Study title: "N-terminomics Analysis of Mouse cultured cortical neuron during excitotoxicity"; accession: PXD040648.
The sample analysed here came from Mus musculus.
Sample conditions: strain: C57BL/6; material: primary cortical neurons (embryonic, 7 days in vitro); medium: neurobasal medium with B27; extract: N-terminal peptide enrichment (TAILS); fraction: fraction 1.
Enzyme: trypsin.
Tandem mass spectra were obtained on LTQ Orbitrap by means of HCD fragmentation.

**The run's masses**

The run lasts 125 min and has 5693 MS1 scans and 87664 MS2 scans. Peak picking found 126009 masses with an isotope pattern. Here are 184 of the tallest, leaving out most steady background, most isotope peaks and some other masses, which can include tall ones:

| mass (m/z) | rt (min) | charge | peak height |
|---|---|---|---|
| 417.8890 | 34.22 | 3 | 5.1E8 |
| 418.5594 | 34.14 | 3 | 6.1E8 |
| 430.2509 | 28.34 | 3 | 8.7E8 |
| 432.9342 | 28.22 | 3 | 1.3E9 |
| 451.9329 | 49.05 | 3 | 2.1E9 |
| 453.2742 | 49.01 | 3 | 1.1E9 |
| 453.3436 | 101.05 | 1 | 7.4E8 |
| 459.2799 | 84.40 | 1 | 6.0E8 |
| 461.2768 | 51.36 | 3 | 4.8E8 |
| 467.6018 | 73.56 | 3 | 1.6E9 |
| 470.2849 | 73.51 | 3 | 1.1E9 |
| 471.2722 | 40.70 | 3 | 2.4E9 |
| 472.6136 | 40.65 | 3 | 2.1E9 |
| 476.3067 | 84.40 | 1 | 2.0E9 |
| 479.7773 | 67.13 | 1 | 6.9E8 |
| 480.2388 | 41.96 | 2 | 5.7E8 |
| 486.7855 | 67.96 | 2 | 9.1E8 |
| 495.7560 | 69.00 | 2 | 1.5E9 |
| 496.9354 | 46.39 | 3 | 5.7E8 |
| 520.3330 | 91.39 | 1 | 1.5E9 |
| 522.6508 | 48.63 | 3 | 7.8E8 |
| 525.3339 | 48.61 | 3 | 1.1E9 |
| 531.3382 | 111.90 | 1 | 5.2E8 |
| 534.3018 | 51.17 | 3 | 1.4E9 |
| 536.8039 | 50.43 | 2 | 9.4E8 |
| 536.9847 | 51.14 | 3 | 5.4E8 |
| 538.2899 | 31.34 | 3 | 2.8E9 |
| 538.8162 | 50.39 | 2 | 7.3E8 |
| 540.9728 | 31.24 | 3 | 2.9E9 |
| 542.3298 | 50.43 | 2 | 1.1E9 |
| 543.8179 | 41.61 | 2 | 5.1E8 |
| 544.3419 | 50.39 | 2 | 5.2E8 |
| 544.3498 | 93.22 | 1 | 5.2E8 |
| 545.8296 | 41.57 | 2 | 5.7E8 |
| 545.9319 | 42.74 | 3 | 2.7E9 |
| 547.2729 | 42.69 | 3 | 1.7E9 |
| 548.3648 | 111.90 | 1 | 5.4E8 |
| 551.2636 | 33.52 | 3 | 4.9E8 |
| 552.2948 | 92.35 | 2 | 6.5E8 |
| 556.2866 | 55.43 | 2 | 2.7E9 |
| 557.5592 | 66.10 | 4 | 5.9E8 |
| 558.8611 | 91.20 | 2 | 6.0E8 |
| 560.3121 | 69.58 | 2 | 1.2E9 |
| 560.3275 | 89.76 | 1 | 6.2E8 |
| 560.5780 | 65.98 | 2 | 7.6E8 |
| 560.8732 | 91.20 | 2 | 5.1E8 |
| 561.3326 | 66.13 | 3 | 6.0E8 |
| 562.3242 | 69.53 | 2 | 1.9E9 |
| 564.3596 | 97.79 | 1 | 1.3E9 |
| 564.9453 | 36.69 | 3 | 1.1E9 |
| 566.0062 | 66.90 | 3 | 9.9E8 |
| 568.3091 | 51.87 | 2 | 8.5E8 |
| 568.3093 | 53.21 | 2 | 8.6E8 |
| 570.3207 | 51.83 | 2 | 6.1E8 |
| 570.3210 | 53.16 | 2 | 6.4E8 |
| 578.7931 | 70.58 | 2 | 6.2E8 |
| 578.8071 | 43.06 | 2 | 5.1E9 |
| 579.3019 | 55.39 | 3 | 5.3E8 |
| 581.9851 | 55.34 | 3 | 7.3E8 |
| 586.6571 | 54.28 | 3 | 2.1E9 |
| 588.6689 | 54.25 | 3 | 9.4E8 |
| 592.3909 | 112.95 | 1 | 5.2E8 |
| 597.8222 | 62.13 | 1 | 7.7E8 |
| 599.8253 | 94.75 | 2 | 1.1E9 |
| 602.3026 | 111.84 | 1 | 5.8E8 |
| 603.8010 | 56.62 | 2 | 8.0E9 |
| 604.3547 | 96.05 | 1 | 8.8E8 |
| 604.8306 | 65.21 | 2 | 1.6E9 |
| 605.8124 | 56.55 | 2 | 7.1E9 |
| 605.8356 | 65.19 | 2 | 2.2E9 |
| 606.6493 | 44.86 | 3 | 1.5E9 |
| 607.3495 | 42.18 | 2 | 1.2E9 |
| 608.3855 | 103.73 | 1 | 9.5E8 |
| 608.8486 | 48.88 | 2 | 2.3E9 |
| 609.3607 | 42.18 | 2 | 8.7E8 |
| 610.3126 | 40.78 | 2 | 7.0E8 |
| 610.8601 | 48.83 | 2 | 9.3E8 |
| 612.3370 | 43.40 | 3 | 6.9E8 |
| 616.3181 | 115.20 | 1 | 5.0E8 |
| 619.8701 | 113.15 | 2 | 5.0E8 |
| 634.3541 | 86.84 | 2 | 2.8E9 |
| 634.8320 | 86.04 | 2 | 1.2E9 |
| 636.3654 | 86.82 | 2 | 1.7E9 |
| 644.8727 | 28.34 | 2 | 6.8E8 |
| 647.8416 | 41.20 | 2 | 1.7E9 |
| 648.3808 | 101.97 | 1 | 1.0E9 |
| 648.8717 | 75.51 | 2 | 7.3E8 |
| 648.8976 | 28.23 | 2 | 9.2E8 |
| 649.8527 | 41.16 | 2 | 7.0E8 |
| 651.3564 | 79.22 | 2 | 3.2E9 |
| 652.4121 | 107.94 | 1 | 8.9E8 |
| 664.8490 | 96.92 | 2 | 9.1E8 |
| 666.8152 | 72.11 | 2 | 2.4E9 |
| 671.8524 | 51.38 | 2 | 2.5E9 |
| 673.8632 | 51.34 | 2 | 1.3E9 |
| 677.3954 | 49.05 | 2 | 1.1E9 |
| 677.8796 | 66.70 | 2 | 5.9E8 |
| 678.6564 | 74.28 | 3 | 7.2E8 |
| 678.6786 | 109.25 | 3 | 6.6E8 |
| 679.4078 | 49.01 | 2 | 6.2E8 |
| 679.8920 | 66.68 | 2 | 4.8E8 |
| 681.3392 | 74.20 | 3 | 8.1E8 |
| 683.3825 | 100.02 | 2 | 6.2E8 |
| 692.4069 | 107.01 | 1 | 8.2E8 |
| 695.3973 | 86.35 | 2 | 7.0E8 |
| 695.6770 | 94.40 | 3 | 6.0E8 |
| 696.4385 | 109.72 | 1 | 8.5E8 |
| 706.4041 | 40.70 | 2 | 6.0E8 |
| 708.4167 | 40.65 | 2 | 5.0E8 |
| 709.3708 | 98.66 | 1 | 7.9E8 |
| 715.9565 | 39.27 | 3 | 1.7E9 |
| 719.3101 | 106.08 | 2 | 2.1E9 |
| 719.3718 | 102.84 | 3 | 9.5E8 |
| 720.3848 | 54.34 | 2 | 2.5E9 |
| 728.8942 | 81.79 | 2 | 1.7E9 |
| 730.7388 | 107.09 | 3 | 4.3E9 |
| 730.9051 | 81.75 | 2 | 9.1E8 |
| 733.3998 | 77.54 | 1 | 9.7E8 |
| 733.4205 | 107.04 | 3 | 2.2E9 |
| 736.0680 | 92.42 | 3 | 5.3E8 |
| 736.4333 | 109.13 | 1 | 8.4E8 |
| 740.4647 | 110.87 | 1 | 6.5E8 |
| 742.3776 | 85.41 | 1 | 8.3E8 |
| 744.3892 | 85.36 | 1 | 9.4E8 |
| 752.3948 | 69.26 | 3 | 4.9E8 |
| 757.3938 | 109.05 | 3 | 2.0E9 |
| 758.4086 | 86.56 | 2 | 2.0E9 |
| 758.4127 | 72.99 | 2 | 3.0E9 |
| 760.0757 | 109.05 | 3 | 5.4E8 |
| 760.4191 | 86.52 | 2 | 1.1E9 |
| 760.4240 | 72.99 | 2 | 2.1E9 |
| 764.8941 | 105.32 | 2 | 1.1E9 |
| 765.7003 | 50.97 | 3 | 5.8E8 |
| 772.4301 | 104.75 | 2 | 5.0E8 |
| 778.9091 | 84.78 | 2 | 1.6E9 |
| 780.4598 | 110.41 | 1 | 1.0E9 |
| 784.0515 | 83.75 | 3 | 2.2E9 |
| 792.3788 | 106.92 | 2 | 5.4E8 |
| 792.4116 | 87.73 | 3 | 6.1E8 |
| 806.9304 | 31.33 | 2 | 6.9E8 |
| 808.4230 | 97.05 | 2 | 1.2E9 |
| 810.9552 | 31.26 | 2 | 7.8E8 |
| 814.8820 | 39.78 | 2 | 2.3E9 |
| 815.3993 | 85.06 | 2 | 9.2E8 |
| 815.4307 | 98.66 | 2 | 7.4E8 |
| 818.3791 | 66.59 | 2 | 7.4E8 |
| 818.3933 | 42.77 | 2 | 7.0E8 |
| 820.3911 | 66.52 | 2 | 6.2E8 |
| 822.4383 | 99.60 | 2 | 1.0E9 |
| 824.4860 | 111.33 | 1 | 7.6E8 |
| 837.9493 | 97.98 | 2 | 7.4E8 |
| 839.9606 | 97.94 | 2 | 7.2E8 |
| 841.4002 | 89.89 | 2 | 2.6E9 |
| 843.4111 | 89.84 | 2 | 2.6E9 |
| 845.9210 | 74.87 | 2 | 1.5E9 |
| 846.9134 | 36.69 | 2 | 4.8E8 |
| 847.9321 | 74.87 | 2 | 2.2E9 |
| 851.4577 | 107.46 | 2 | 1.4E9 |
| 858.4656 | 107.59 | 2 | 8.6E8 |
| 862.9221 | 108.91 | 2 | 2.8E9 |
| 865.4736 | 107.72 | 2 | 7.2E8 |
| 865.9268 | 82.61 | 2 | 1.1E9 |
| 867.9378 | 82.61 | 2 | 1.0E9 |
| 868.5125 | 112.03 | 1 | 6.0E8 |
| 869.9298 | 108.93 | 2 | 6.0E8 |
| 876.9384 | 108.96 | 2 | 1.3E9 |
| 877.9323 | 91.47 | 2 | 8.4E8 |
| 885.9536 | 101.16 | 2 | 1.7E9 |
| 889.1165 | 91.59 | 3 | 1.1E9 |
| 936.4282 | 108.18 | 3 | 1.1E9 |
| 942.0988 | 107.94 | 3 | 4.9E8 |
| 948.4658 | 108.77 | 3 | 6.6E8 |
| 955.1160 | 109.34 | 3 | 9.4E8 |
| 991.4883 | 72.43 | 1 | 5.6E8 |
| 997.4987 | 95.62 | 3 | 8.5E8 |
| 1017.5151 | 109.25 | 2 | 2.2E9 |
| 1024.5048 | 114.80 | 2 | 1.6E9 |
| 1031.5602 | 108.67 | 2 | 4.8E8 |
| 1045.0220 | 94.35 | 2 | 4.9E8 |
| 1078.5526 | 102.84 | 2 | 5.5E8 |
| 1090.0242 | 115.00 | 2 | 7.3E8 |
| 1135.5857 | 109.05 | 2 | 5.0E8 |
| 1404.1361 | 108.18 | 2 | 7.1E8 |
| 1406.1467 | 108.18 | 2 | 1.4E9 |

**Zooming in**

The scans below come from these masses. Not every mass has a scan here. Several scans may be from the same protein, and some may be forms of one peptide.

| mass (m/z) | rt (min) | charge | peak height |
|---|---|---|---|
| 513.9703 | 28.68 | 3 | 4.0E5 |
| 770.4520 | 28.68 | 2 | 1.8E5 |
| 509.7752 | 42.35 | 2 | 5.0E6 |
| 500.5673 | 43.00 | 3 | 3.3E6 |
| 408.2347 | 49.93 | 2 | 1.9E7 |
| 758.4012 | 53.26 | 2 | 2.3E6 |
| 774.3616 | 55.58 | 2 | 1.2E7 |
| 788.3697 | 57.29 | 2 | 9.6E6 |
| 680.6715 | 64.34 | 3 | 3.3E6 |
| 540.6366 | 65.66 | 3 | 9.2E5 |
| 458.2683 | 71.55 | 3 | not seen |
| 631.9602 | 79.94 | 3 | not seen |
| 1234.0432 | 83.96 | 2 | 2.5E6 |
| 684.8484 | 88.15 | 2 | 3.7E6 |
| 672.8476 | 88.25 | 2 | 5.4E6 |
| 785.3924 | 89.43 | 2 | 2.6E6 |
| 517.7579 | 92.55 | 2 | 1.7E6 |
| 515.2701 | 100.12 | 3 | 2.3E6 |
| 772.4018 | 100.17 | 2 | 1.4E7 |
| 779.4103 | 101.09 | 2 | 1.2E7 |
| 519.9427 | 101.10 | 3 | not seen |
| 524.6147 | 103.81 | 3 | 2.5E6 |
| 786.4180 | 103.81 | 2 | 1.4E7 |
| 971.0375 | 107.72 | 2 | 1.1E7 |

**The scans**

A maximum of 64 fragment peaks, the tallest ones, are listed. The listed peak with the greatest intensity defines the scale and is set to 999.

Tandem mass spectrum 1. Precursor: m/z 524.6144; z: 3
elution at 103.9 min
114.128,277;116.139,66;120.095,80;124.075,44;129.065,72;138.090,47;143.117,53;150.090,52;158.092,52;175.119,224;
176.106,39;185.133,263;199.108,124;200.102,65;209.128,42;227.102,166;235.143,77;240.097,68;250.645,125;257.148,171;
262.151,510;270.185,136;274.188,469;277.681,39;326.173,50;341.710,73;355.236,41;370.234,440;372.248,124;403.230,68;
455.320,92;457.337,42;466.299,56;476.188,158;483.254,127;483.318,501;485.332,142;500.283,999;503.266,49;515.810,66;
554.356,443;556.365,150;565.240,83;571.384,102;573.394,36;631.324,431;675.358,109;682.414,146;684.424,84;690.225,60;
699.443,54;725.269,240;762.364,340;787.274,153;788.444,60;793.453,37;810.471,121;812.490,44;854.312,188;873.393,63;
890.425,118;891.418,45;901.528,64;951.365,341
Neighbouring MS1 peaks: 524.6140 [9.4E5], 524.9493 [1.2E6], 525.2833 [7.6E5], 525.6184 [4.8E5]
Assignment: [Dimethyl]-LDLIAQQMMPEVR, 0.90
Fragment annotation: 114.128 a1+, 158.092 y1-NH3+, 175.119 y1+, 199.108 int PE-CO, 200.102 int AQ, 227.102 int PE, 250.645 y4++, 257.148 b2+, 274.188 y2+, 326.173 int PEV, 370.234 b3+, 403.230 y3+, 455.320 a4+, 483.254 y4-NH3+, 483.318 b4+, 500.283 y4+, 554.356 b5+, 631.324 y5+, 682.414 b6+, 762.364 y6+, 793.453 b7-NH3+, 810.471 b7+, 873.393 y7-NH3+, 890.425 y7+

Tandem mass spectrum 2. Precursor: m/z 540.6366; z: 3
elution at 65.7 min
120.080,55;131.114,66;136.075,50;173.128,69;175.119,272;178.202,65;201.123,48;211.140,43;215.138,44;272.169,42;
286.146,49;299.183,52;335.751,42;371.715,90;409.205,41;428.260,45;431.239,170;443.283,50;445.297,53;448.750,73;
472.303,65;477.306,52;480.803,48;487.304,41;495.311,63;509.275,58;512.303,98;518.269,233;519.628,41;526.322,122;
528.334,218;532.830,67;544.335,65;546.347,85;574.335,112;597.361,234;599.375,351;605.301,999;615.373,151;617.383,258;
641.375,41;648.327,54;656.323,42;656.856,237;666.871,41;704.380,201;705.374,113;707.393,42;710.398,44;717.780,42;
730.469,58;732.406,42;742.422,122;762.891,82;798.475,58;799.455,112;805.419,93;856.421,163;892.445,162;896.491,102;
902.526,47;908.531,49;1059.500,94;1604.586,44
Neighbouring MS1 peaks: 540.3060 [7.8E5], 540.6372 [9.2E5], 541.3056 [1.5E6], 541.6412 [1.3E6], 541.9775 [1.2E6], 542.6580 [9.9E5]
Assignment: [Dimethyl]-VLTTTALSTVSSGAQR, 0.90
Fragment annotation: 173.128 int LS-CO, 175.119 y1+, 201.123 int LS, 215.138 int LT, 431.239 y4+, 443.283 b4+, 518.269 y5+, 526.322 b5-H2O+, 544.335 b5+, 597.361 b6-H2O+, 605.301 y6+, 615.373 b6+, 805.419 y8+, 892.445 y9+

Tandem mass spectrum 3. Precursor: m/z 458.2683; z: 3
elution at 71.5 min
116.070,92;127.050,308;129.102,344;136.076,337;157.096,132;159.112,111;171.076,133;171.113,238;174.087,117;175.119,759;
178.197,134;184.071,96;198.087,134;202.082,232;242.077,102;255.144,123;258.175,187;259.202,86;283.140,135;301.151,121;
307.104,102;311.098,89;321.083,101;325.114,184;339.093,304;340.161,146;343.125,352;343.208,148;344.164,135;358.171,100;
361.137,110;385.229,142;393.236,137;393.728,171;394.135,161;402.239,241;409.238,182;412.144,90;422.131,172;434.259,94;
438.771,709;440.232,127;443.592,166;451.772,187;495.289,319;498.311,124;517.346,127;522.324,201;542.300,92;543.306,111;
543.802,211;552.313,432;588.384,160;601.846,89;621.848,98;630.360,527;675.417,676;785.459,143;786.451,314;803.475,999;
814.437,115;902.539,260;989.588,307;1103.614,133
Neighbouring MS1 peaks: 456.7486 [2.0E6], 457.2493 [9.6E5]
Assignment: IGVNSVQSASK[Dimethyl]VR, 0.85
Fragment annotation: 129.102 int GV-CO, 157.096 int GV, 171.113 b2+, 174.087 int NS-CO, 175.119 y1+, 184.071 int NS-H2O, 202.082 int NS, 283.140 int VNS-H2O, 301.151 int VNS, 358.171 int GVNS, 393.236 y7-H2O++, 393.728 y7-NH3++, 402.239 y7++, 451.772 y8++, 495.289 y9++, 517.346 y4+, 543.306 y10-H2O++, 543.802 y10-NH3++, 552.313 y10++, 588.384 y5+, 601.846 y11++, 621.848 y12-NH3++, 630.360 y12++, 675.417 y6+, 785.459 y7-H2O+, 786.451 y7-NH3+, 803.475 y7+, 902.539 y8+, 989.588 y9+, 1103.614 y10+

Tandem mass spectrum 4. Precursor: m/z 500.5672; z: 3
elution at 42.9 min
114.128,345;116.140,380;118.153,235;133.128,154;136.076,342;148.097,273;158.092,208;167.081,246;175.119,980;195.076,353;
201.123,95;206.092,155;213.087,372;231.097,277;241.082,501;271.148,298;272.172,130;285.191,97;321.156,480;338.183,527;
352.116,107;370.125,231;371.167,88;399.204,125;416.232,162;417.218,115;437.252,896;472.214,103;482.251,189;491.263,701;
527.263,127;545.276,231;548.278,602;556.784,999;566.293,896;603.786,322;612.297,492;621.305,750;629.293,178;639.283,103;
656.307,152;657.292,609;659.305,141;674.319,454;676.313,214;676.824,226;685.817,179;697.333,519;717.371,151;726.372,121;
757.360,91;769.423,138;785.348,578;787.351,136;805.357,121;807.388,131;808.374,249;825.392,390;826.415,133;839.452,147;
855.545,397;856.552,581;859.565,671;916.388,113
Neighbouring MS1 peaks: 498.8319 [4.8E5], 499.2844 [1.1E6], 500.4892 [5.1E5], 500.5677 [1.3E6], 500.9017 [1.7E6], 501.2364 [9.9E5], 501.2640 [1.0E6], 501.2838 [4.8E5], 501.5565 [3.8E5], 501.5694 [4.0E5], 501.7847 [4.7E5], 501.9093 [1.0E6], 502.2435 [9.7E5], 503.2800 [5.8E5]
Assignment: EEEMK[Dimethyl]QMEVYR, 0.90
Fragment annotation: 136.076 Imm-Y, 158.092 y1-NH3+, 175.119 y1+, 231.097 a2+, 241.082 b2-H2O+, 285.191 int K[Dimethyl]Q, 321.156 y2-NH3+, 338.183 y2+, 370.125 b3-H2O+, 399.204 int EMK[Dimethyl]-H2O, 416.232 int MK[Dimethyl]Q, 417.218 int EMK[Dimethyl], 437.252 y3+, 491.263 y7++, 545.276 int EMK[Dimethyl]Q, 548.278 y4-H2O+, 556.784 y8++, 566.293 y4+, 612.297 y9-H2O++, 621.305 y9++, 657.292 b5-H2O+, 676.824 y10-H2O++, 697.333 y5+, 785.348 b6-H2O+, 807.388 y6-H2O+, 808.374 y6-NH3+, 825.392 y6+, 916.388 b7-H2O+

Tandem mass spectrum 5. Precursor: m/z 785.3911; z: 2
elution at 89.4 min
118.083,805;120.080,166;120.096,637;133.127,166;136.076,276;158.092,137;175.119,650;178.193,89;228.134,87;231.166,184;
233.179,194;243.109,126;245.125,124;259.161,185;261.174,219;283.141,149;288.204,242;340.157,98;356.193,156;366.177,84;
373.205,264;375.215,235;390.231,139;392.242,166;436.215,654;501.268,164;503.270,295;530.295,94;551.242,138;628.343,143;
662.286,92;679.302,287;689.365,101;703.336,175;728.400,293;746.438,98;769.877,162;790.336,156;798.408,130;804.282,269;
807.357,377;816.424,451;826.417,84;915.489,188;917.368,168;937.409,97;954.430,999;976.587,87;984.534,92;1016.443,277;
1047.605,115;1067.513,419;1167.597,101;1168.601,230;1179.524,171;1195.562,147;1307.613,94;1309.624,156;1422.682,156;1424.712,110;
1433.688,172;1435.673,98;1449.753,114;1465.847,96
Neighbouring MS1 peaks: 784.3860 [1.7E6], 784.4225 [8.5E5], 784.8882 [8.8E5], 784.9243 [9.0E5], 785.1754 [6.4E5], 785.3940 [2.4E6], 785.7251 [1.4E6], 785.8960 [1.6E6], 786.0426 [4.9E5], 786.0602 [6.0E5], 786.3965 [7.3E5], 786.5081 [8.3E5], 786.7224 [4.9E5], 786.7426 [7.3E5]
Assignment: [Dimethyl:2H(4)]-DLNQLFQQDSSSR, 0.90
Fragment annotation: 120.080 Imm-F, 120.096 a1+, 158.092 y1-NH3+, 175.119 y1+, 228.134 int LN, 233.179 a2+, 243.109 int NQ, 245.125 y2-NH3+, 261.174 b2+, 340.157 y6++, 356.193 int LNQ, 375.215 b3+, 436.215 y4+, 503.270 b4+, 551.242 y5+, 662.286 y6-NH3+, 679.302 y6+, 703.336 y12-NH3++, 790.336 y7-NH3+, 807.357 y7+, 937.409 y8-NH3+, 954.430 y8+, 1067.513 y9+, 1195.562 y10+, 1309.624 y11+, 1422.682 y12+

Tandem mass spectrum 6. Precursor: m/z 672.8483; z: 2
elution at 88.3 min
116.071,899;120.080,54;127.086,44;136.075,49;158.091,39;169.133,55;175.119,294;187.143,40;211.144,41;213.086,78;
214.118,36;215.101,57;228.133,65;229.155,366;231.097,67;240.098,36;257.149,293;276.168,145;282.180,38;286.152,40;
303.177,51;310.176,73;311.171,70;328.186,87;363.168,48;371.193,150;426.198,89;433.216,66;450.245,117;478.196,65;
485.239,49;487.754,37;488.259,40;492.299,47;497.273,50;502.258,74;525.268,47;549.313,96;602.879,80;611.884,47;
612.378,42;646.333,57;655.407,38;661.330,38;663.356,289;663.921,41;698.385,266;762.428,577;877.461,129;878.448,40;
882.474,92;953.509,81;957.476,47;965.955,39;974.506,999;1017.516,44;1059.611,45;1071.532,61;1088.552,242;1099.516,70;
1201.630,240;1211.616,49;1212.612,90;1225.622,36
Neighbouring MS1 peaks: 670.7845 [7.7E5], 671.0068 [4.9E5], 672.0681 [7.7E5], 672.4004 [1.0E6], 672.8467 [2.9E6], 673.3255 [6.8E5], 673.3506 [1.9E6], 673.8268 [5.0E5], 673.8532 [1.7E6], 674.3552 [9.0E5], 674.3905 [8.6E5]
Assignment: [Dimethyl]-DLNPDVNVFQR, 0.90
Fragment annotation: 116.071 a1+, 120.080 Imm-F, 158.091 y1-NH3+, 175.119 y1+, 213.086 int PD, 214.118 int VN, 215.101 int DV, 228.133 int LN, 229.155 a2+, 257.149 b2+, 286.152 y2-NH3+, 303.177 y2+, 371.193 b3+, 426.198 int NPDV, 433.216 y3-NH3+, 450.245 y3+, 487.754 y8++, 488.259 y8++ isotope, 525.268 int PDVNV, 549.313 y4+, 646.333 y5-NH3+, 663.356 y5+, 762.428 y6+, 877.461 y7+, 957.476 y8-NH3+, 974.506 y8+, 1071.532 y9-NH3+, 1088.552 y9+, 1201.630 y10+

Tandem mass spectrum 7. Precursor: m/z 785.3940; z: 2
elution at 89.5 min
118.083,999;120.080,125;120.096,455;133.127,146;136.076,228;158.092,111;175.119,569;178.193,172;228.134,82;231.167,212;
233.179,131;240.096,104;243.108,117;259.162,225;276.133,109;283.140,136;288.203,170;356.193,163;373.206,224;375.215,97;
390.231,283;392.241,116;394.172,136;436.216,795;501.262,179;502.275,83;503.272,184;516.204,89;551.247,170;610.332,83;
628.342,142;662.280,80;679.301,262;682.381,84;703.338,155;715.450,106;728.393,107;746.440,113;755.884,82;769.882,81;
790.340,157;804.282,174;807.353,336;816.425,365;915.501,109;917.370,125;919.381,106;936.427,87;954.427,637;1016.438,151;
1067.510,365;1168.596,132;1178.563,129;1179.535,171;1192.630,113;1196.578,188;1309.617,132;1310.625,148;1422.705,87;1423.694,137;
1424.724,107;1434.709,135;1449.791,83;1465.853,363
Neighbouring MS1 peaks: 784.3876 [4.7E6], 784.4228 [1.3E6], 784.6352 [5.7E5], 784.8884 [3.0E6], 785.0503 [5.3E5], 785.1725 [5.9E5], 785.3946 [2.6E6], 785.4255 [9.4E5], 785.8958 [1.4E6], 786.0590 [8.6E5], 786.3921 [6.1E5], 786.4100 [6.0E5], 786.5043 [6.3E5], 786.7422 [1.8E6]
The same precursor as scan 5 and at about the same time. Recurring here: that scan's y4+, y5+, y6+, y7+, y8+, y9+, y11+ and y12+.
Assignment: [Dimethyl:2H(4)]-DLNQLFQQDSSSR, 0.90
Fragment annotation: 120.080 Imm-F, 120.096 a1+, 158.092 y1-NH3+, 175.119 y1+, 228.134 int LN, 233.179 a2+, 243.108 int NQ, 276.133 int FQ, 356.193 int LNQ, 375.215 b3+, 436.216 y4+, 503.272 b4+, 551.247 y5+, 662.280 y6-NH3+, 679.301 y6+, 703.338 y12-NH3++, 790.340 y7-NH3+, 807.353 y7+, 936.427 y8-H2O+, 954.427 y8+, 1067.510 y9+, 1309.617 y11+, 1310.625 y11+ isotope, 1422.705 y12+

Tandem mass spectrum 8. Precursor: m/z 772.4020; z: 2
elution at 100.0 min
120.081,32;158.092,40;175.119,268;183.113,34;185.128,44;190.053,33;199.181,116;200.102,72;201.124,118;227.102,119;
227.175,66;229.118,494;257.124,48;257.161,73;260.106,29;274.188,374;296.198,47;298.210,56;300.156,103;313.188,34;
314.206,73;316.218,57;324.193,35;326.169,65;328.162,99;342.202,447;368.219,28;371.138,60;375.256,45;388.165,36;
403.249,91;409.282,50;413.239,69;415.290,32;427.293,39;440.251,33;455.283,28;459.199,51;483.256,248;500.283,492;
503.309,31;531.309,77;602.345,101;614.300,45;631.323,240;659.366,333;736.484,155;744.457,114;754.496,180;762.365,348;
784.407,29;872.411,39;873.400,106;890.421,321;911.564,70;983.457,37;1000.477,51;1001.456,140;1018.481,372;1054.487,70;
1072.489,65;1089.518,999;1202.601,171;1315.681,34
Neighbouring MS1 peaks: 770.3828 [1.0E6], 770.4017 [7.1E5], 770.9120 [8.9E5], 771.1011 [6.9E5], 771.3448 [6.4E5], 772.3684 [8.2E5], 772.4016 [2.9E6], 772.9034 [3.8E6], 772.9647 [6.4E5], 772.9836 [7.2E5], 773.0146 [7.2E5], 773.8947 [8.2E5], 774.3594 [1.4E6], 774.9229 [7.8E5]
Compared with scan 1, the neutral mass is about 28.03 Da lighter. The peaks in common include that scan's y1+, y2+, y4+, y5+, y6+ and y7+. Moved by the same mass: scan 1's b2+ to 229.118, b3+ to 342.202, b4+ to 455.283.
Assignment: LDLIAQQMMPEVR, 0.99
Fragment annotation: 158.092 y1-NH3+, 175.119 y1+, 185.128 int IA, 199.181 int LI-CO, 200.102 int AQ, 201.124 a2+, 227.102 int PE, 227.175 int LI, 229.118 b2+, 257.124 int QQ, 257.161 y2-NH3+, 260.106 int QM, 274.188 y2+, 298.210 int LIA, 313.188 int IAQ, 314.206 a3+, 324.193 b3-H2O+, 326.169 int PEV, 328.162 int AQQ, 342.202 b3+, 388.165 int QQM, 413.239 int DLIA, 427.293 a4+, 455.283 b4+, 459.199 int AQQM, 483.256 y4-NH3+, 500.283 y4+, 614.300 y5-NH3+, 631.323 y5+, 762.365 y6+, 872.411 y7-H2O+, 873.400 y7-NH3+, 890.421 y7+, 1000.477 y8-H2O+, 1001.456 y8-NH3+, 1018.481 y8+, 1072.489 y9-NH3+, 1089.518 y9+, 1202.601 y10+, 1315.681 y11+

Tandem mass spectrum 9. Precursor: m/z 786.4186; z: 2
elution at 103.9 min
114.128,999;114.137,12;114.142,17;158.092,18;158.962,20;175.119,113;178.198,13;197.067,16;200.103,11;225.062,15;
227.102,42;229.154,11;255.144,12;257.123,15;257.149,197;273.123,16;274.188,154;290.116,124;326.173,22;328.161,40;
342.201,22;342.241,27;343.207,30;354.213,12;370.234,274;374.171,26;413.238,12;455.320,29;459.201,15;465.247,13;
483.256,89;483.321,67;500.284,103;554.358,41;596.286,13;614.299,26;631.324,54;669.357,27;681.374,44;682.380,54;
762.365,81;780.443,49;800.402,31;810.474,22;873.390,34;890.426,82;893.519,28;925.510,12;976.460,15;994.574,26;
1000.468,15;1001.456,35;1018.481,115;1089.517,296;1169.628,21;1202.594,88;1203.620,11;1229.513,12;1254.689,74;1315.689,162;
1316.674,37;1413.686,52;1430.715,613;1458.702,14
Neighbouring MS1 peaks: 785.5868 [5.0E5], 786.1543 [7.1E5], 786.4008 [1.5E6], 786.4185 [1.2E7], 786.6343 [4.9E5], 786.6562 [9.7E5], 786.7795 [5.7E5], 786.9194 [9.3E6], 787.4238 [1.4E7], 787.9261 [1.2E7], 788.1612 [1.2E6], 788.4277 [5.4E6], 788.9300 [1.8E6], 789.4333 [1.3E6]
Same neutral mass as scan 1, at another charge and at about the same time. Recurring here: that scan's b5+, b7+, y1+, y2+, y4+, y5+, y6+ and y7+.
Assignment: [Dimethyl]-LDLIAQQMMPEVR, 0.90
Fragment annotation: 114.128 a1+, 158.092 y1-NH3+, 175.119 y1+, 200.103 int AQ, 227.102 int PE, 229.154 a2+, 257.123 int QQ, 257.149 b2+, 274.188 y2+, 326.173 int PEV, 328.161 int AQQ, 342.201 int DLI, 342.241 a3+, 370.234 b3+, 413.238 int DLIA, 455.320 a4+, 459.201 int AQQM, 483.256 y4-NH3+, 483.321 b4+, 500.284 y4+, 554.358 b5+, 614.299 y5-NH3+, 631.324 y5+, 762.365 y6+, 810.474 b7+, 873.390 y7-NH3+, 890.426 y7+, 1000.468 y8-H2O+, 1001.456 y8-NH3+, 1018.481 y8+, 1089.517 y9+, 1202.594 y10+, 1315.689 y11+, 1413.686 y12-NH3+, 1430.715 y12+

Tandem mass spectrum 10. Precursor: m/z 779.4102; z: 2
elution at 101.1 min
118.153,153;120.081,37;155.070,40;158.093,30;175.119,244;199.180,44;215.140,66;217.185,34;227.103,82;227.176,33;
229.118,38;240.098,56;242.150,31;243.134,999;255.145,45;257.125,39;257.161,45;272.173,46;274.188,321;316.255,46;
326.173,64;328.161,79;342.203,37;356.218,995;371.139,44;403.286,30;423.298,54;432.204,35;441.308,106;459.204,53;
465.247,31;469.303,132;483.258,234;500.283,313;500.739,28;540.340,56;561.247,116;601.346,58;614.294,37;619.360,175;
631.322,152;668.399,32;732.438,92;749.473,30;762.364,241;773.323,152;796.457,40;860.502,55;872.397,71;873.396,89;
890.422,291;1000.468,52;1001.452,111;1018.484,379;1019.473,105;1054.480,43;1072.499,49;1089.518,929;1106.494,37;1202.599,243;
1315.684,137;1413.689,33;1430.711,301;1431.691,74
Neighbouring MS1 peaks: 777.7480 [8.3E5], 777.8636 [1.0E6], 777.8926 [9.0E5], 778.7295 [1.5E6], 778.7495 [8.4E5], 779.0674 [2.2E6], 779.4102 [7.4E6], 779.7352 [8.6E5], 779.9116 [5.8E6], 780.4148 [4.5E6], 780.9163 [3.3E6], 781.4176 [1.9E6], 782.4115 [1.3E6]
Assignment: no confident match

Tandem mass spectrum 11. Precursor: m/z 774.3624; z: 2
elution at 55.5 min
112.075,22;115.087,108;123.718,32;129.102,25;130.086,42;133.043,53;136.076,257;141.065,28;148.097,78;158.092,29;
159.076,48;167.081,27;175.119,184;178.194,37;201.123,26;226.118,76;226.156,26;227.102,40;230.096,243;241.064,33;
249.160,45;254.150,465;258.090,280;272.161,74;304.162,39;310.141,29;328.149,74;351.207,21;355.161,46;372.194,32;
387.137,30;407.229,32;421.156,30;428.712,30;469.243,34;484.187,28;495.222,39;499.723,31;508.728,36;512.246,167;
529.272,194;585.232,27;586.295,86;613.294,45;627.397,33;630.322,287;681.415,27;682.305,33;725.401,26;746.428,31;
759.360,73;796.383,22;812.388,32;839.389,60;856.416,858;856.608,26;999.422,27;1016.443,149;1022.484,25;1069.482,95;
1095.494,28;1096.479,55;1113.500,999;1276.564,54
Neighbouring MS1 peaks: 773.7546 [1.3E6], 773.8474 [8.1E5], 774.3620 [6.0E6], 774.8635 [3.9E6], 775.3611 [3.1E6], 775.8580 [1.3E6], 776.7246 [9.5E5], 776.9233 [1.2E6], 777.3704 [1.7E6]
Assignment: ASLYPC[Carbamidomethyl]PETPQER, 0.99
Fragment annotation: 133.043 Imm-C(cam), 136.076 Imm-Y, 141.065 b2-H2O+, 158.092 y1-NH3+, 159.076 b2+, 175.119 y1+, 201.123 int SL, 226.118 int PQ, 227.102 int PE, 230.096 int PC[Carbamidomethyl]-CO, 254.150 b3-H2O+, 258.090 int PC[Carbamidomethyl], 272.161 b3+, 304.162 y2+, 310.141 int PET-H2O, 328.149 int PET, 355.161 int PQE, 421.156 int YPC[Carbamidomethyl], 428.712 y7++, 484.187 int PC[Carbamidomethyl]PE, 499.723 y8-H2O++, 508.728 y8++, 512.246 y4-NH3+, 529.272 y4+, 585.232 int PC[Carbamidomethyl]PET, 613.294 y5-NH3+, 630.322 y5+, 682.305 int PETPQE, 759.360 y6+, 839.389 y7-NH3+, 856.416 y7+, 999.422 y8-NH3+, 1016.443 y8+, 1095.494 y9-H2O+, 1096.479 y9-NH3+, 1113.500 y9+, 1276.564 y10+

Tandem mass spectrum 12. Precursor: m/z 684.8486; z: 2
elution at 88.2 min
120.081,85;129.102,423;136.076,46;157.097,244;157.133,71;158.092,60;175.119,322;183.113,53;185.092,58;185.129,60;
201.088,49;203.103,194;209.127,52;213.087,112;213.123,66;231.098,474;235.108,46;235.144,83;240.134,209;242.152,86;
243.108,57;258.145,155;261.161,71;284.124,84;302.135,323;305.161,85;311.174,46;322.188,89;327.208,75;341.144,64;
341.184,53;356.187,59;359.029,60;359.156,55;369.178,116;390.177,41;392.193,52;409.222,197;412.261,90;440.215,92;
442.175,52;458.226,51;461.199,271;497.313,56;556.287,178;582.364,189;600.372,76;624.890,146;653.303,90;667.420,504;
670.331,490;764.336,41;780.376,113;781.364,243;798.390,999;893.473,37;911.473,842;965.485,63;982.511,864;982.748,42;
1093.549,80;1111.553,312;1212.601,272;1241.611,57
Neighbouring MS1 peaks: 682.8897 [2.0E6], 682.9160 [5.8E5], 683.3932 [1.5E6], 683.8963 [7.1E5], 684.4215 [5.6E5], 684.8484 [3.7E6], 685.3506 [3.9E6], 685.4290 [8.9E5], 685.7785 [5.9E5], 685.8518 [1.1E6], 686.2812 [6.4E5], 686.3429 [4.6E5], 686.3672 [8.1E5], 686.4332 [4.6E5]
Assignment: GVTEAIQNFSFR, 0.99
Fragment annotation: 120.081 Imm-F, 129.102 a2+, 157.097 b2+, 157.133 int AI-CO, 158.092 y1-NH3+, 175.119 y1+, 185.129 int AI, 201.088 int EA, 203.103 int TE-CO, 213.087 int TE-H2O, 231.098 int TE, 235.108 int FS, 240.134 b3-H2O+, 242.152 int IQ, 243.108 int QN, 258.145 b3+, 284.124 int TEA-H2O, 302.135 int TEA, 305.161 y2-NH3+, 322.188 y2+, 369.178 b4-H2O+, 390.177 int QNF, 392.193 y3-NH3+, 409.222 y3+, 440.215 b5-H2O+, 458.226 b5+, 556.287 y4+, 653.303 y5-NH3+, 670.331 y5+, 780.376 y6-H2O+, 781.364 y6-NH3+, 798.390 y6+, 911.473 y7+, 965.485 y8-NH3+, 982.511 y8+, 1093.549 y9-H2O+, 1111.553 y9+, 1212.601 y10+

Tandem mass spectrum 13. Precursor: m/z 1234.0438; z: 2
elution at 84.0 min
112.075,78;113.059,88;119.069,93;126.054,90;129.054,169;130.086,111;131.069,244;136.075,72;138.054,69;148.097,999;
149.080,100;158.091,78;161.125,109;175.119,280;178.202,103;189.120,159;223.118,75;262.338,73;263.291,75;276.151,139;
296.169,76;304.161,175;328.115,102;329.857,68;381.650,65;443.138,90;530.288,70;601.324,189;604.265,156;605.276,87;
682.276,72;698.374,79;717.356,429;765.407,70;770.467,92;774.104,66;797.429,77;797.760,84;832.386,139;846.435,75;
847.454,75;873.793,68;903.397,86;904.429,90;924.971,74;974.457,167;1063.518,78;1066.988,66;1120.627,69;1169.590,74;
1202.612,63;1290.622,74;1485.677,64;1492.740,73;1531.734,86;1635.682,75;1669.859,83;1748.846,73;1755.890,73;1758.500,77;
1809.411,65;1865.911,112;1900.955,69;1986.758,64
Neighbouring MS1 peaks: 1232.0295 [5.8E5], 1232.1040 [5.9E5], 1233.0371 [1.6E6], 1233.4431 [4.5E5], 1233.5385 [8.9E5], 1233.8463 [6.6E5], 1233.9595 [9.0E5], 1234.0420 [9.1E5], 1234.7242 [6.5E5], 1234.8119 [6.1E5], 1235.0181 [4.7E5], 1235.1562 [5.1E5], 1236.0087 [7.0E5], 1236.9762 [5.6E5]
Assignment: [Dimethyl:2H(4)]-SASPDDDLGSSNWEAADLGNEER, 0.40
Fragment annotation: 158.091 y1-NH3+, 175.119 y1+, 304.161 y2+, 328.115 int PDD, 604.265 y5+, 605.276 b6+, 717.356 y6+, 832.386 y7+, 974.457 y9+, 1635.682 b16+

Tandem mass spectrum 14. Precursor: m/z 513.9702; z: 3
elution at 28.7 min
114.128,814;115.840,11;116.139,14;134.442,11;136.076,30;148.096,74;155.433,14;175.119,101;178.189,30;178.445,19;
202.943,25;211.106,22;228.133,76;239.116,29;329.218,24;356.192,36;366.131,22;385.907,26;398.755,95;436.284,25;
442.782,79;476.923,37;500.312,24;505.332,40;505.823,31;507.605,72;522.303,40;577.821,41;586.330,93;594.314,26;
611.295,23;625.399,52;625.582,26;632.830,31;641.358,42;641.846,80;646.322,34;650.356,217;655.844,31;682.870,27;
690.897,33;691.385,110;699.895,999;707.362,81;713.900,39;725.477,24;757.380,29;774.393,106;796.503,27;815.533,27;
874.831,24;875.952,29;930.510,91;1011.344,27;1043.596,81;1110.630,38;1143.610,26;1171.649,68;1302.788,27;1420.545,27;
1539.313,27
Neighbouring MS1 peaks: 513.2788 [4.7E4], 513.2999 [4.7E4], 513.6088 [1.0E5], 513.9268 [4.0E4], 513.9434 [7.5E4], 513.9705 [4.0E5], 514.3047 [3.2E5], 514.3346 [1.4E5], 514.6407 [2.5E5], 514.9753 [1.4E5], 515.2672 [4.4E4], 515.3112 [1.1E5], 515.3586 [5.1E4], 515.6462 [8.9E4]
Assignment: [Dimethyl]-LVQQLK[Dimethyl]QQTQNR, 0.90
Fragment annotation: 114.128 a1+, 175.119 y1+, 228.133 int VQ, 356.192 int VQQ, 522.303 y8++, 577.821 y9-NH3++, 586.330 y9++, 641.358 y10-H2O++, 641.846 y10-NH3++, 646.322 y5+, 650.356 y10++, 690.897 y11-H2O++, 691.385 y11-NH3++, 699.895 y11++, 774.393 y6+, 930.510 y7+, 1043.596 y8+, 1171.649 y9+

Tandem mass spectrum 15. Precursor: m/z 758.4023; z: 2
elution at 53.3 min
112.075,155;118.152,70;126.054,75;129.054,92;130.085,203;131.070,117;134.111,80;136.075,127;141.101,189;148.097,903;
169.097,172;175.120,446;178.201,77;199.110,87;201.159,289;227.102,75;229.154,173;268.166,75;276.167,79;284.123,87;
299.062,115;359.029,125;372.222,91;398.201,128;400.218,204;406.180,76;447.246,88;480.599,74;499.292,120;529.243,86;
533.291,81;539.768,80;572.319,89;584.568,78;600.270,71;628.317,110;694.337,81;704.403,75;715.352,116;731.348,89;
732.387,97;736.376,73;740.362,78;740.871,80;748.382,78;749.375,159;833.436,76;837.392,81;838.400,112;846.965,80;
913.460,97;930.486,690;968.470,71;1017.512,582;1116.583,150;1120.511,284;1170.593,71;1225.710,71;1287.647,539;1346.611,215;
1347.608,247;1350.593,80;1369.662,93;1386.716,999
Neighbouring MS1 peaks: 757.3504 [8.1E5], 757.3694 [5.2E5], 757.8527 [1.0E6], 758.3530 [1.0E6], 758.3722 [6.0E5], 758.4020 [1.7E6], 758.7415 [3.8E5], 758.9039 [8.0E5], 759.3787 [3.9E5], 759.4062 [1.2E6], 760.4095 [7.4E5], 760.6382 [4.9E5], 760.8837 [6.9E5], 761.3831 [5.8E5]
Assignment: [Dimethyl]-TVGNVSPTAQMVQR, 0.90
Fragment annotation: 130.085 b1+, 175.120 y1+, 199.110 int PT, 201.159 a2+, 229.154 b2+, 268.166 b3-H2O+, 372.222 a4+, 398.201 int NVSP, 400.218 b4+, 499.292 b5+, 529.243 int PTAQM, 533.291 y4+, 715.352 y6-NH3+, 732.387 y6+, 833.436 y7+, 913.460 y8-NH3+, 930.486 y8+, 1017.512 y9+, 1116.583 y10+, 1287.647 y12+, 1386.716 y13+

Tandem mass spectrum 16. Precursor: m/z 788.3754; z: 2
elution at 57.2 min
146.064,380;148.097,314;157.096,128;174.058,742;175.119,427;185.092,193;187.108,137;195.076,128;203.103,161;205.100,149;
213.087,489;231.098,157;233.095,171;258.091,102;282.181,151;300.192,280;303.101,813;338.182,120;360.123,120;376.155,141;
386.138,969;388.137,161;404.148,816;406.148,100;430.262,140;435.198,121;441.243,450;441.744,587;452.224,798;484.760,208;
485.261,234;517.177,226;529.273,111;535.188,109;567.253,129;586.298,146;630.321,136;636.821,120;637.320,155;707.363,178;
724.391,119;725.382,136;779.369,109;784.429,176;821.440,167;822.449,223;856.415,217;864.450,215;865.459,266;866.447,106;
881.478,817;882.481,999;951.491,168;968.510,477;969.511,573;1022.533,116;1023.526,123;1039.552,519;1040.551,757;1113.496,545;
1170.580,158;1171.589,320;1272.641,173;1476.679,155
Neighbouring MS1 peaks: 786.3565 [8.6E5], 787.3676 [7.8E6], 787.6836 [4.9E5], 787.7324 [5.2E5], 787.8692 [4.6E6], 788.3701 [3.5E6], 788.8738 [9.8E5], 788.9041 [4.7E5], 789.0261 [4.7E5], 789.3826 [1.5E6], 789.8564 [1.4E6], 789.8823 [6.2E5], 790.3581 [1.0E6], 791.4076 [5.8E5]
Assignment: [Dimethyl]-ASLYPC[Carbamidomethyl]PETPQER, 0.40
Fragment annotation: 175.119 y1+, 187.108 b2+, 282.181 b3-H2O+, 300.192 b3+, 529.273 y4+, 630.321 y5+, 779.369 precursor-H2O++, 856.415 y7+, 1113.496 y9+, 1476.679 y12+

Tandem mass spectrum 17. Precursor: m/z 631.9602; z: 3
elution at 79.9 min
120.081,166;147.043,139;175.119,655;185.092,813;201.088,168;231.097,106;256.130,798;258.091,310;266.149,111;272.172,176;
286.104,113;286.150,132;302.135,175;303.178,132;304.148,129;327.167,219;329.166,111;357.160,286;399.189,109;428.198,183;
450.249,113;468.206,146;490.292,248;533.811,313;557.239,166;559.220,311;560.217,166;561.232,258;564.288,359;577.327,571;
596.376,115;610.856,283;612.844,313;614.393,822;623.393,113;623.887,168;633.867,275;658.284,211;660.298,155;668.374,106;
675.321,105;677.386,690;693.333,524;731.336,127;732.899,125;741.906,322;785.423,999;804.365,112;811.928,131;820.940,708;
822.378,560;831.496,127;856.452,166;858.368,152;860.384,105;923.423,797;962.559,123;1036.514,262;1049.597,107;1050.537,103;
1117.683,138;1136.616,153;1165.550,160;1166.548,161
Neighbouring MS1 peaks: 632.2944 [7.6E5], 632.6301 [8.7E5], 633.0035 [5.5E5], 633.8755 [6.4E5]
Assignment: TGE[Methyl]PC[Carbamidomethyl]VAELTEENFQR, 0.85
Fragment annotation: 120.081 Imm-F, 175.119 y1+, 286.150 y2-NH3+, 302.135 b3+, 303.178 y2+, 357.160 int PC[Carbamidomethyl]V, 399.189 b4+, 428.198 int PC[Carbamidomethyl]VA, 450.249 y3+, 557.239 int PC[Carbamidomethyl]VAE, 559.220 b5+, 564.288 y4+, 658.284 b6+, 675.321 y5-H2O+, 693.333 y5+, 804.365 y6-H2O+, 822.378 y6+, 858.368 b8+, 923.423 y7+, 1036.514 y8+, 1165.550 y9+, 1166.548 y9+ isotope

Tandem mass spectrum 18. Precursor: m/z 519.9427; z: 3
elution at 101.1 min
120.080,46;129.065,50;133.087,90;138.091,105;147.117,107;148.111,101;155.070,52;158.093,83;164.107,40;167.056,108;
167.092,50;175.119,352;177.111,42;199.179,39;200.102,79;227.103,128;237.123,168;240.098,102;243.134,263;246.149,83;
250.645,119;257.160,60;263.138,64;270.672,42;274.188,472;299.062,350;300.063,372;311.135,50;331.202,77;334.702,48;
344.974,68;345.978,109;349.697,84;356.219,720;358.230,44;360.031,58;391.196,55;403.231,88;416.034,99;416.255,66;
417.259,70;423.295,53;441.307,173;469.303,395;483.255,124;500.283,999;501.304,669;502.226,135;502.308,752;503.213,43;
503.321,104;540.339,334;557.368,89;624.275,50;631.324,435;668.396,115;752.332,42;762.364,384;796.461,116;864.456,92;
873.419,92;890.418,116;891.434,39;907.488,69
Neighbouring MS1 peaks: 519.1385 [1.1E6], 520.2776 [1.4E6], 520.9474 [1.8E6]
Assignment: no peptide assigned

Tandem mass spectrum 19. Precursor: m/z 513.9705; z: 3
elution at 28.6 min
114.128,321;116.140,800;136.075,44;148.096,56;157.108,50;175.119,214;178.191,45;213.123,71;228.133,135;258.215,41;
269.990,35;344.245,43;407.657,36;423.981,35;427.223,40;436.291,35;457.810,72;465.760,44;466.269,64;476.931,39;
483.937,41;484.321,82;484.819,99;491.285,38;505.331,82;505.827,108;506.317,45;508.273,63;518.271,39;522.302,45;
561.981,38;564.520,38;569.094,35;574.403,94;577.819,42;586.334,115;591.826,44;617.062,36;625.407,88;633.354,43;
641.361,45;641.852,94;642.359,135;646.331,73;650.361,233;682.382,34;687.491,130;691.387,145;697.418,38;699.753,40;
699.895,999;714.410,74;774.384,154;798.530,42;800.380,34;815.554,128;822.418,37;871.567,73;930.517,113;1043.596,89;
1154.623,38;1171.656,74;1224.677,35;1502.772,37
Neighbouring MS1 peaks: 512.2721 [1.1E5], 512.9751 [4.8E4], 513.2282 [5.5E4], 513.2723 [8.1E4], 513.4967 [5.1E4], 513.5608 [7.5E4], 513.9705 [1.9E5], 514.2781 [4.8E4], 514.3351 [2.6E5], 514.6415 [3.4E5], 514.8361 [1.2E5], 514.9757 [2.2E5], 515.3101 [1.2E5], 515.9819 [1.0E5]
The same precursor as scan 14 and at about the same time. Shared peaks include scan 14's y6+, y7+, y8+, y8++, y9+, y9++, y10++ and y11++.
Assignment: [Dimethyl]-LVQQLK[Dimethyl]QQTQNR, 0.90
Fragment annotation: 114.128 a1+, 157.108 y1-H2O+, 175.119 y1+, 228.133 int VQ, 465.760 y7++, 518.271 y4+, 522.302 y8++, 577.819 y9-NH3++, 586.334 y9++, 641.361 y10-H2O++, 641.852 y10-NH3++, 642.359 y10-NH3++ isotope, 646.331 y5+, 650.361 y10++, 691.387 y11-NH3++, 699.895 y11++, 774.384 y6+, 930.517 y7+, 1043.596 y8+, 1154.623 y9-NH3+, 1171.656 y9+

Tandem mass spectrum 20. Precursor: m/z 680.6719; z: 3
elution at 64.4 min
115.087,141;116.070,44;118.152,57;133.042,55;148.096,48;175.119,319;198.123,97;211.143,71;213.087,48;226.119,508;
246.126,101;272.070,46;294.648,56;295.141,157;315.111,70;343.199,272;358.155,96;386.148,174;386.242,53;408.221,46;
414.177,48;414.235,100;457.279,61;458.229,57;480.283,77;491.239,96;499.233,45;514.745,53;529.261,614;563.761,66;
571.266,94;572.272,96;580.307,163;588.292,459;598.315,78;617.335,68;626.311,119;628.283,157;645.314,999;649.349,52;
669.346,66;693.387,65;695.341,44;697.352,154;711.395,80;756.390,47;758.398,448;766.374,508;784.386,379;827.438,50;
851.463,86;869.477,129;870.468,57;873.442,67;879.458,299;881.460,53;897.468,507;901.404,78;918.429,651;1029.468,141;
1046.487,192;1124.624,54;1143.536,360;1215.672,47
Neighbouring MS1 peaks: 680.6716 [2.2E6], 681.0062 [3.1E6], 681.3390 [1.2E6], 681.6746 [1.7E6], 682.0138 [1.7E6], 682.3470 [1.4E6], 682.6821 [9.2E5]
Assignment: ADAK[Dimethyl]DPASLPQC[Carbamidomethyl]LGPGC[Carbamidomethyl]VR, 0.85
Fragment annotation: 133.042 Imm-C(cam), 175.119 y1+, 198.123 int PQ-CO, 211.143 int LP, 213.087 int DP, 226.119 int PQ, 246.126 y4++, 294.648 y5++, 315.111 int PGC[Carbamidomethyl], 343.199 int DAK[Dimethyl], 386.148 int PQC[Carbamidomethyl], 386.242 a4+, 414.177 int PGC[Carbamidomethyl]V, 414.235 b4+, 491.239 y4+, 499.233 int LPQC[Carbamidomethyl], 529.261 b5+, 563.761 y10-NH3++, 571.266 y5-NH3+, 572.272 y10++, 588.292 y5+, 598.315 a6+, 626.311 b6+, 628.283 y6-NH3+, 645.314 y6+, 697.352 b7+, 756.390 a8+, 758.398 y7+, 766.374 b8-H2O+, 784.386 b8+, 869.477 a9+, 879.458 b9-H2O+, 897.468 b9+, 901.404 y8-NH3+, 918.429 y8+, 1029.468 y9-NH3+, 1046.487 y9+, 1143.536 y10+

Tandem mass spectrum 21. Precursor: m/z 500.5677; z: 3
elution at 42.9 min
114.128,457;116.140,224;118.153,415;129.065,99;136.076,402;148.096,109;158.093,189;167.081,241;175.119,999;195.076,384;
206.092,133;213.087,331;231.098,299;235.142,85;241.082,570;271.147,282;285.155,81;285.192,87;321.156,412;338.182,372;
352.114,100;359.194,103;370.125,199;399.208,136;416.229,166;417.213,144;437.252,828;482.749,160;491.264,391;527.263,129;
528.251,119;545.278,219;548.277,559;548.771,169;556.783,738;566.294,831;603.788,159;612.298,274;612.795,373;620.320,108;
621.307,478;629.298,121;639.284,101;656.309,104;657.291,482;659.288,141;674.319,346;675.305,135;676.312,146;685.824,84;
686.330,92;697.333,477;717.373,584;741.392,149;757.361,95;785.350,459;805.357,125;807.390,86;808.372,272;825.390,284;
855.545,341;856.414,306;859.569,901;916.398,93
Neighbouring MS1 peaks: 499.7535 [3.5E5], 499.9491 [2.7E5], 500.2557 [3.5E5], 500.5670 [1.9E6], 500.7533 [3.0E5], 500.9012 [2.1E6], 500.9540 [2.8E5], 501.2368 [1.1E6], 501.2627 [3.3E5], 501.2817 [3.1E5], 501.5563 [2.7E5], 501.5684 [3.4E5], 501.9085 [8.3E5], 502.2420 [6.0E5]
Same precursor as scan 4 and at about the same time. Recurring here: scan 4's y2+, y3+, y4+, y5+, y6+, y7++, y8++ and y9++.
Assignment: EEEMK[Dimethyl]QMEVYR, 0.90
Fragment annotation: 136.076 Imm-Y, 158.093 y1-NH3+, 175.119 y1+, 231.098 a2+, 241.082 b2-H2O+, 285.192 int K[Dimethyl]Q, 321.156 y2-NH3+, 338.182 y2+, 370.125 b3-H2O+, 437.252 y3+, 482.749 y7-NH3++, 491.264 y7++, 545.278 int EMK[Dimethyl]Q, 556.783 y8++, 566.294 y4+, 612.298 y9-H2O++, 612.795 y9-NH3++, 621.307 y9++, 657.291 b5-H2O+, 675.305 b5+, 685.824 y10++, 686.330 y10++ isotope, 697.333 y5+, 785.350 b6-H2O+, 807.390 y6-H2O+, 808.372 y6-NH3+, 825.390 y6+, 916.398 b7-H2O+

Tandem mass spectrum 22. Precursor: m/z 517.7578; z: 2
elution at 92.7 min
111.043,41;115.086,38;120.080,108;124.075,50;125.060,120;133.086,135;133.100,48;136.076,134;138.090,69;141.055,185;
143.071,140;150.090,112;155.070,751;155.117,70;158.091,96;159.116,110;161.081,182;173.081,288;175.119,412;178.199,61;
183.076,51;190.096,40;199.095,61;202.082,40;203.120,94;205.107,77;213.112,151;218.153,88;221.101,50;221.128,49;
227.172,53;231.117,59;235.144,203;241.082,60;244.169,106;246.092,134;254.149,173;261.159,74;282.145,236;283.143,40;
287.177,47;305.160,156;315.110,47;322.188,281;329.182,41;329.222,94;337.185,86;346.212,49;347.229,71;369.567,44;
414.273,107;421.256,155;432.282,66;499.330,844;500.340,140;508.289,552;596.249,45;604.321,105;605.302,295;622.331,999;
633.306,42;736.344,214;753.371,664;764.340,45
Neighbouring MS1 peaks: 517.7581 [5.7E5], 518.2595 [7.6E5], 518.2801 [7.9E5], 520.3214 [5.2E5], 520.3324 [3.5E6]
Assignment: [Gln->pyro-Glu]-QAVMNSVFR, 0.99
Fragment annotation: 120.080 Imm-F, 158.091 y1-NH3+, 175.119 y1+, 183.076 b2+, 202.082 int NS, 203.120 int VM-CO, 231.117 int VM, 246.092 int MN, 254.149 a3+, 282.145 b3+, 305.160 y2-NH3+, 322.188 y2+, 421.256 y3+, 508.289 y4+, 596.249 b6-H2O+, 604.321 y5-H2O+, 605.302 y5-NH3+, 622.331 y5+, 736.344 y6-NH3+, 753.371 y6+

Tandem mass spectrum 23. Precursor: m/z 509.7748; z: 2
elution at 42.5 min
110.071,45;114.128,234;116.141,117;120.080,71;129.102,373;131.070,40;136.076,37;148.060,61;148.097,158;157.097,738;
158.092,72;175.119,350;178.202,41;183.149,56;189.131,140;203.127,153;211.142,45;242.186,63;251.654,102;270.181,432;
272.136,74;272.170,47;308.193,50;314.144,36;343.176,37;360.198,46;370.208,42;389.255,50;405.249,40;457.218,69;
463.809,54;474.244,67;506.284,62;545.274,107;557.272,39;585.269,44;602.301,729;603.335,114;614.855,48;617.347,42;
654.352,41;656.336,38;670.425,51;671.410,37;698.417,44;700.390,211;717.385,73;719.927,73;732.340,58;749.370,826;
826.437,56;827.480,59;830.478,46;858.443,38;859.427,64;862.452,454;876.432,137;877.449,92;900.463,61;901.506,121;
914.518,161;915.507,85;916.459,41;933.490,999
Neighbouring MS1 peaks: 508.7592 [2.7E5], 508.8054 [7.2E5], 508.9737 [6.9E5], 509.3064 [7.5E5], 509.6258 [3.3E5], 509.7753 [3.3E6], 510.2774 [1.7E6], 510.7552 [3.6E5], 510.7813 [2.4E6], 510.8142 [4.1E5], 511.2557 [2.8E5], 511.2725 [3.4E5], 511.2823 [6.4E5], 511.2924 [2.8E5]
Assignment: [Dimethyl]-GALFGANANR, 0.90
Fragment annotation: 120.080 Imm-F, 129.102 a2+, 157.097 b2+, 158.092 y1-NH3+, 175.119 y1+, 242.186 a3+, 270.181 b3+, 272.136 y2-NH3+, 314.144 int GANA, 343.176 y3-NH3+, 360.198 y3+, 457.218 y4-NH3+, 474.244 y4+, 545.274 y5+, 585.269 y6-NH3+, 602.301 y6+, 732.340 y7-NH3+, 749.370 y7+, 862.452 y8+, 916.459 y9-NH3+, 933.490 y9+

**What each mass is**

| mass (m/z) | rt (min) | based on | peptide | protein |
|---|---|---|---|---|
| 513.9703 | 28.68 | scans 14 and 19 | [Dimethyl]-LVQQLK[Dimethyl]QQTQNR | Erc1 |
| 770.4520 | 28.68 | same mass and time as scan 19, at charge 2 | [Dimethyl]-LVQQLK[Dimethyl]QQTQNR | Erc1 |
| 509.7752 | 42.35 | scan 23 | [Dimethyl]-GALFGANANR | Atp6v1e1 |
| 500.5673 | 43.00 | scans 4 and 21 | EEEMK[Dimethyl]QMEVYR | Erc1 |
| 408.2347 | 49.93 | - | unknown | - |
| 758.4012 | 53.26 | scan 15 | [Dimethyl]-TVGNVSPTAQMVQR | Rbm7 |
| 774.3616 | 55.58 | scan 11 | ASLYPC[Carbamidomethyl]PETPQER | Atp6v0a1 |
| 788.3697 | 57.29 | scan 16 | [Dimethyl]-ASLYPC[Carbamidomethyl]PETPQER (only a guess) | Atp6v0a1, if the peptide is right |
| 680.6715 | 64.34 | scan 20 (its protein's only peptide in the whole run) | ADAK[Dimethyl]DPASLPQC[Carbamidomethyl]LGPGC[Carbamidomethyl]VR | Cxxc1 (rests on one peptide) |
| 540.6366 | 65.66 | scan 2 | [Dimethyl]-VLTTTALSTVSSGAQR | Clasp2 |
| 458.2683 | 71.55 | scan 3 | IGVNSVQSASK[Dimethyl]VR | Psd3 |
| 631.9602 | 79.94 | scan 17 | TGE[Methyl]PC[Carbamidomethyl]VAELTEENFQR | Erc1 |
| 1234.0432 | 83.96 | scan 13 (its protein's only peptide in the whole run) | [Dimethyl:2H(4)]-SASPDDDLGSSNWEAADLGNEER (only a guess) | Smap, if the peptide is right (rests on one peptide) |
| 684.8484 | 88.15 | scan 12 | GVTEAIQNFSFR | Clasp2 |
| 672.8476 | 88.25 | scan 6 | [Dimethyl]-DLNPDVNVFQR | Atp6v0a1 |
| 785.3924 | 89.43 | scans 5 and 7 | [Dimethyl:2H(4)]-DLNQLFQQDSSSR | Erc1 |
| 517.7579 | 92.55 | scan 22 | [Gln->pyro-Glu]-QAVMNSVFR | Rbm7 |
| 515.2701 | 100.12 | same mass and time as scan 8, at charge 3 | LDLIAQQMMPEVR | Atp6v1e1 |
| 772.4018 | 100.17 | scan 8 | LDLIAQQMMPEVR | Atp6v1e1 |
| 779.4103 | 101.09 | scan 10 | unknown | - |
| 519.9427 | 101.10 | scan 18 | unknown | - |
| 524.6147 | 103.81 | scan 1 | [Dimethyl]-LDLIAQQMMPEVR | Atp6v1e1 |
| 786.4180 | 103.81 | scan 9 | [Dimethyl]-LDLIAQQMMPEVR | Atp6v1e1 |
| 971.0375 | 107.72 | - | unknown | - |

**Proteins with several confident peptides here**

- Scans 1, 8, 9 and 23: 2 peptides of V-type proton ATPase subunit E 1 (Atp6v1e1, P50518). These scans cover residues 200-222 of its 226 residues.
- Scans 2 and 12: 2 peptides of CLIP-associating protein 2 (Clasp2, Q8BRT1). These scans cover residues 473-488 and 935-946 of its 1286 residues.
- Scans 4, 5, 7, 14, 17, 19 and 21: 4 peptides of ELKS/Rab6-interacting/CAST family member 1 (Erc1, Q99MI1). These scans cover residues 241-269, 420-430 and 972-983 of its 1120 residues.
- Scans 6 and 11: 2 peptides of V-type proton ATPase 116 kDa subunit a 1 (Atp6v0a1, Q9Z1G4). These scans cover residues 39-49 and 249-261 of its 839 residues. Scan 16 may belong here too.
- Scans 15 and 22: 2 peptides of RNA-binding protein 7 (Rbm7, Q9CQT2). These scans cover residues 120-133 and 144-152 of its 265 residues.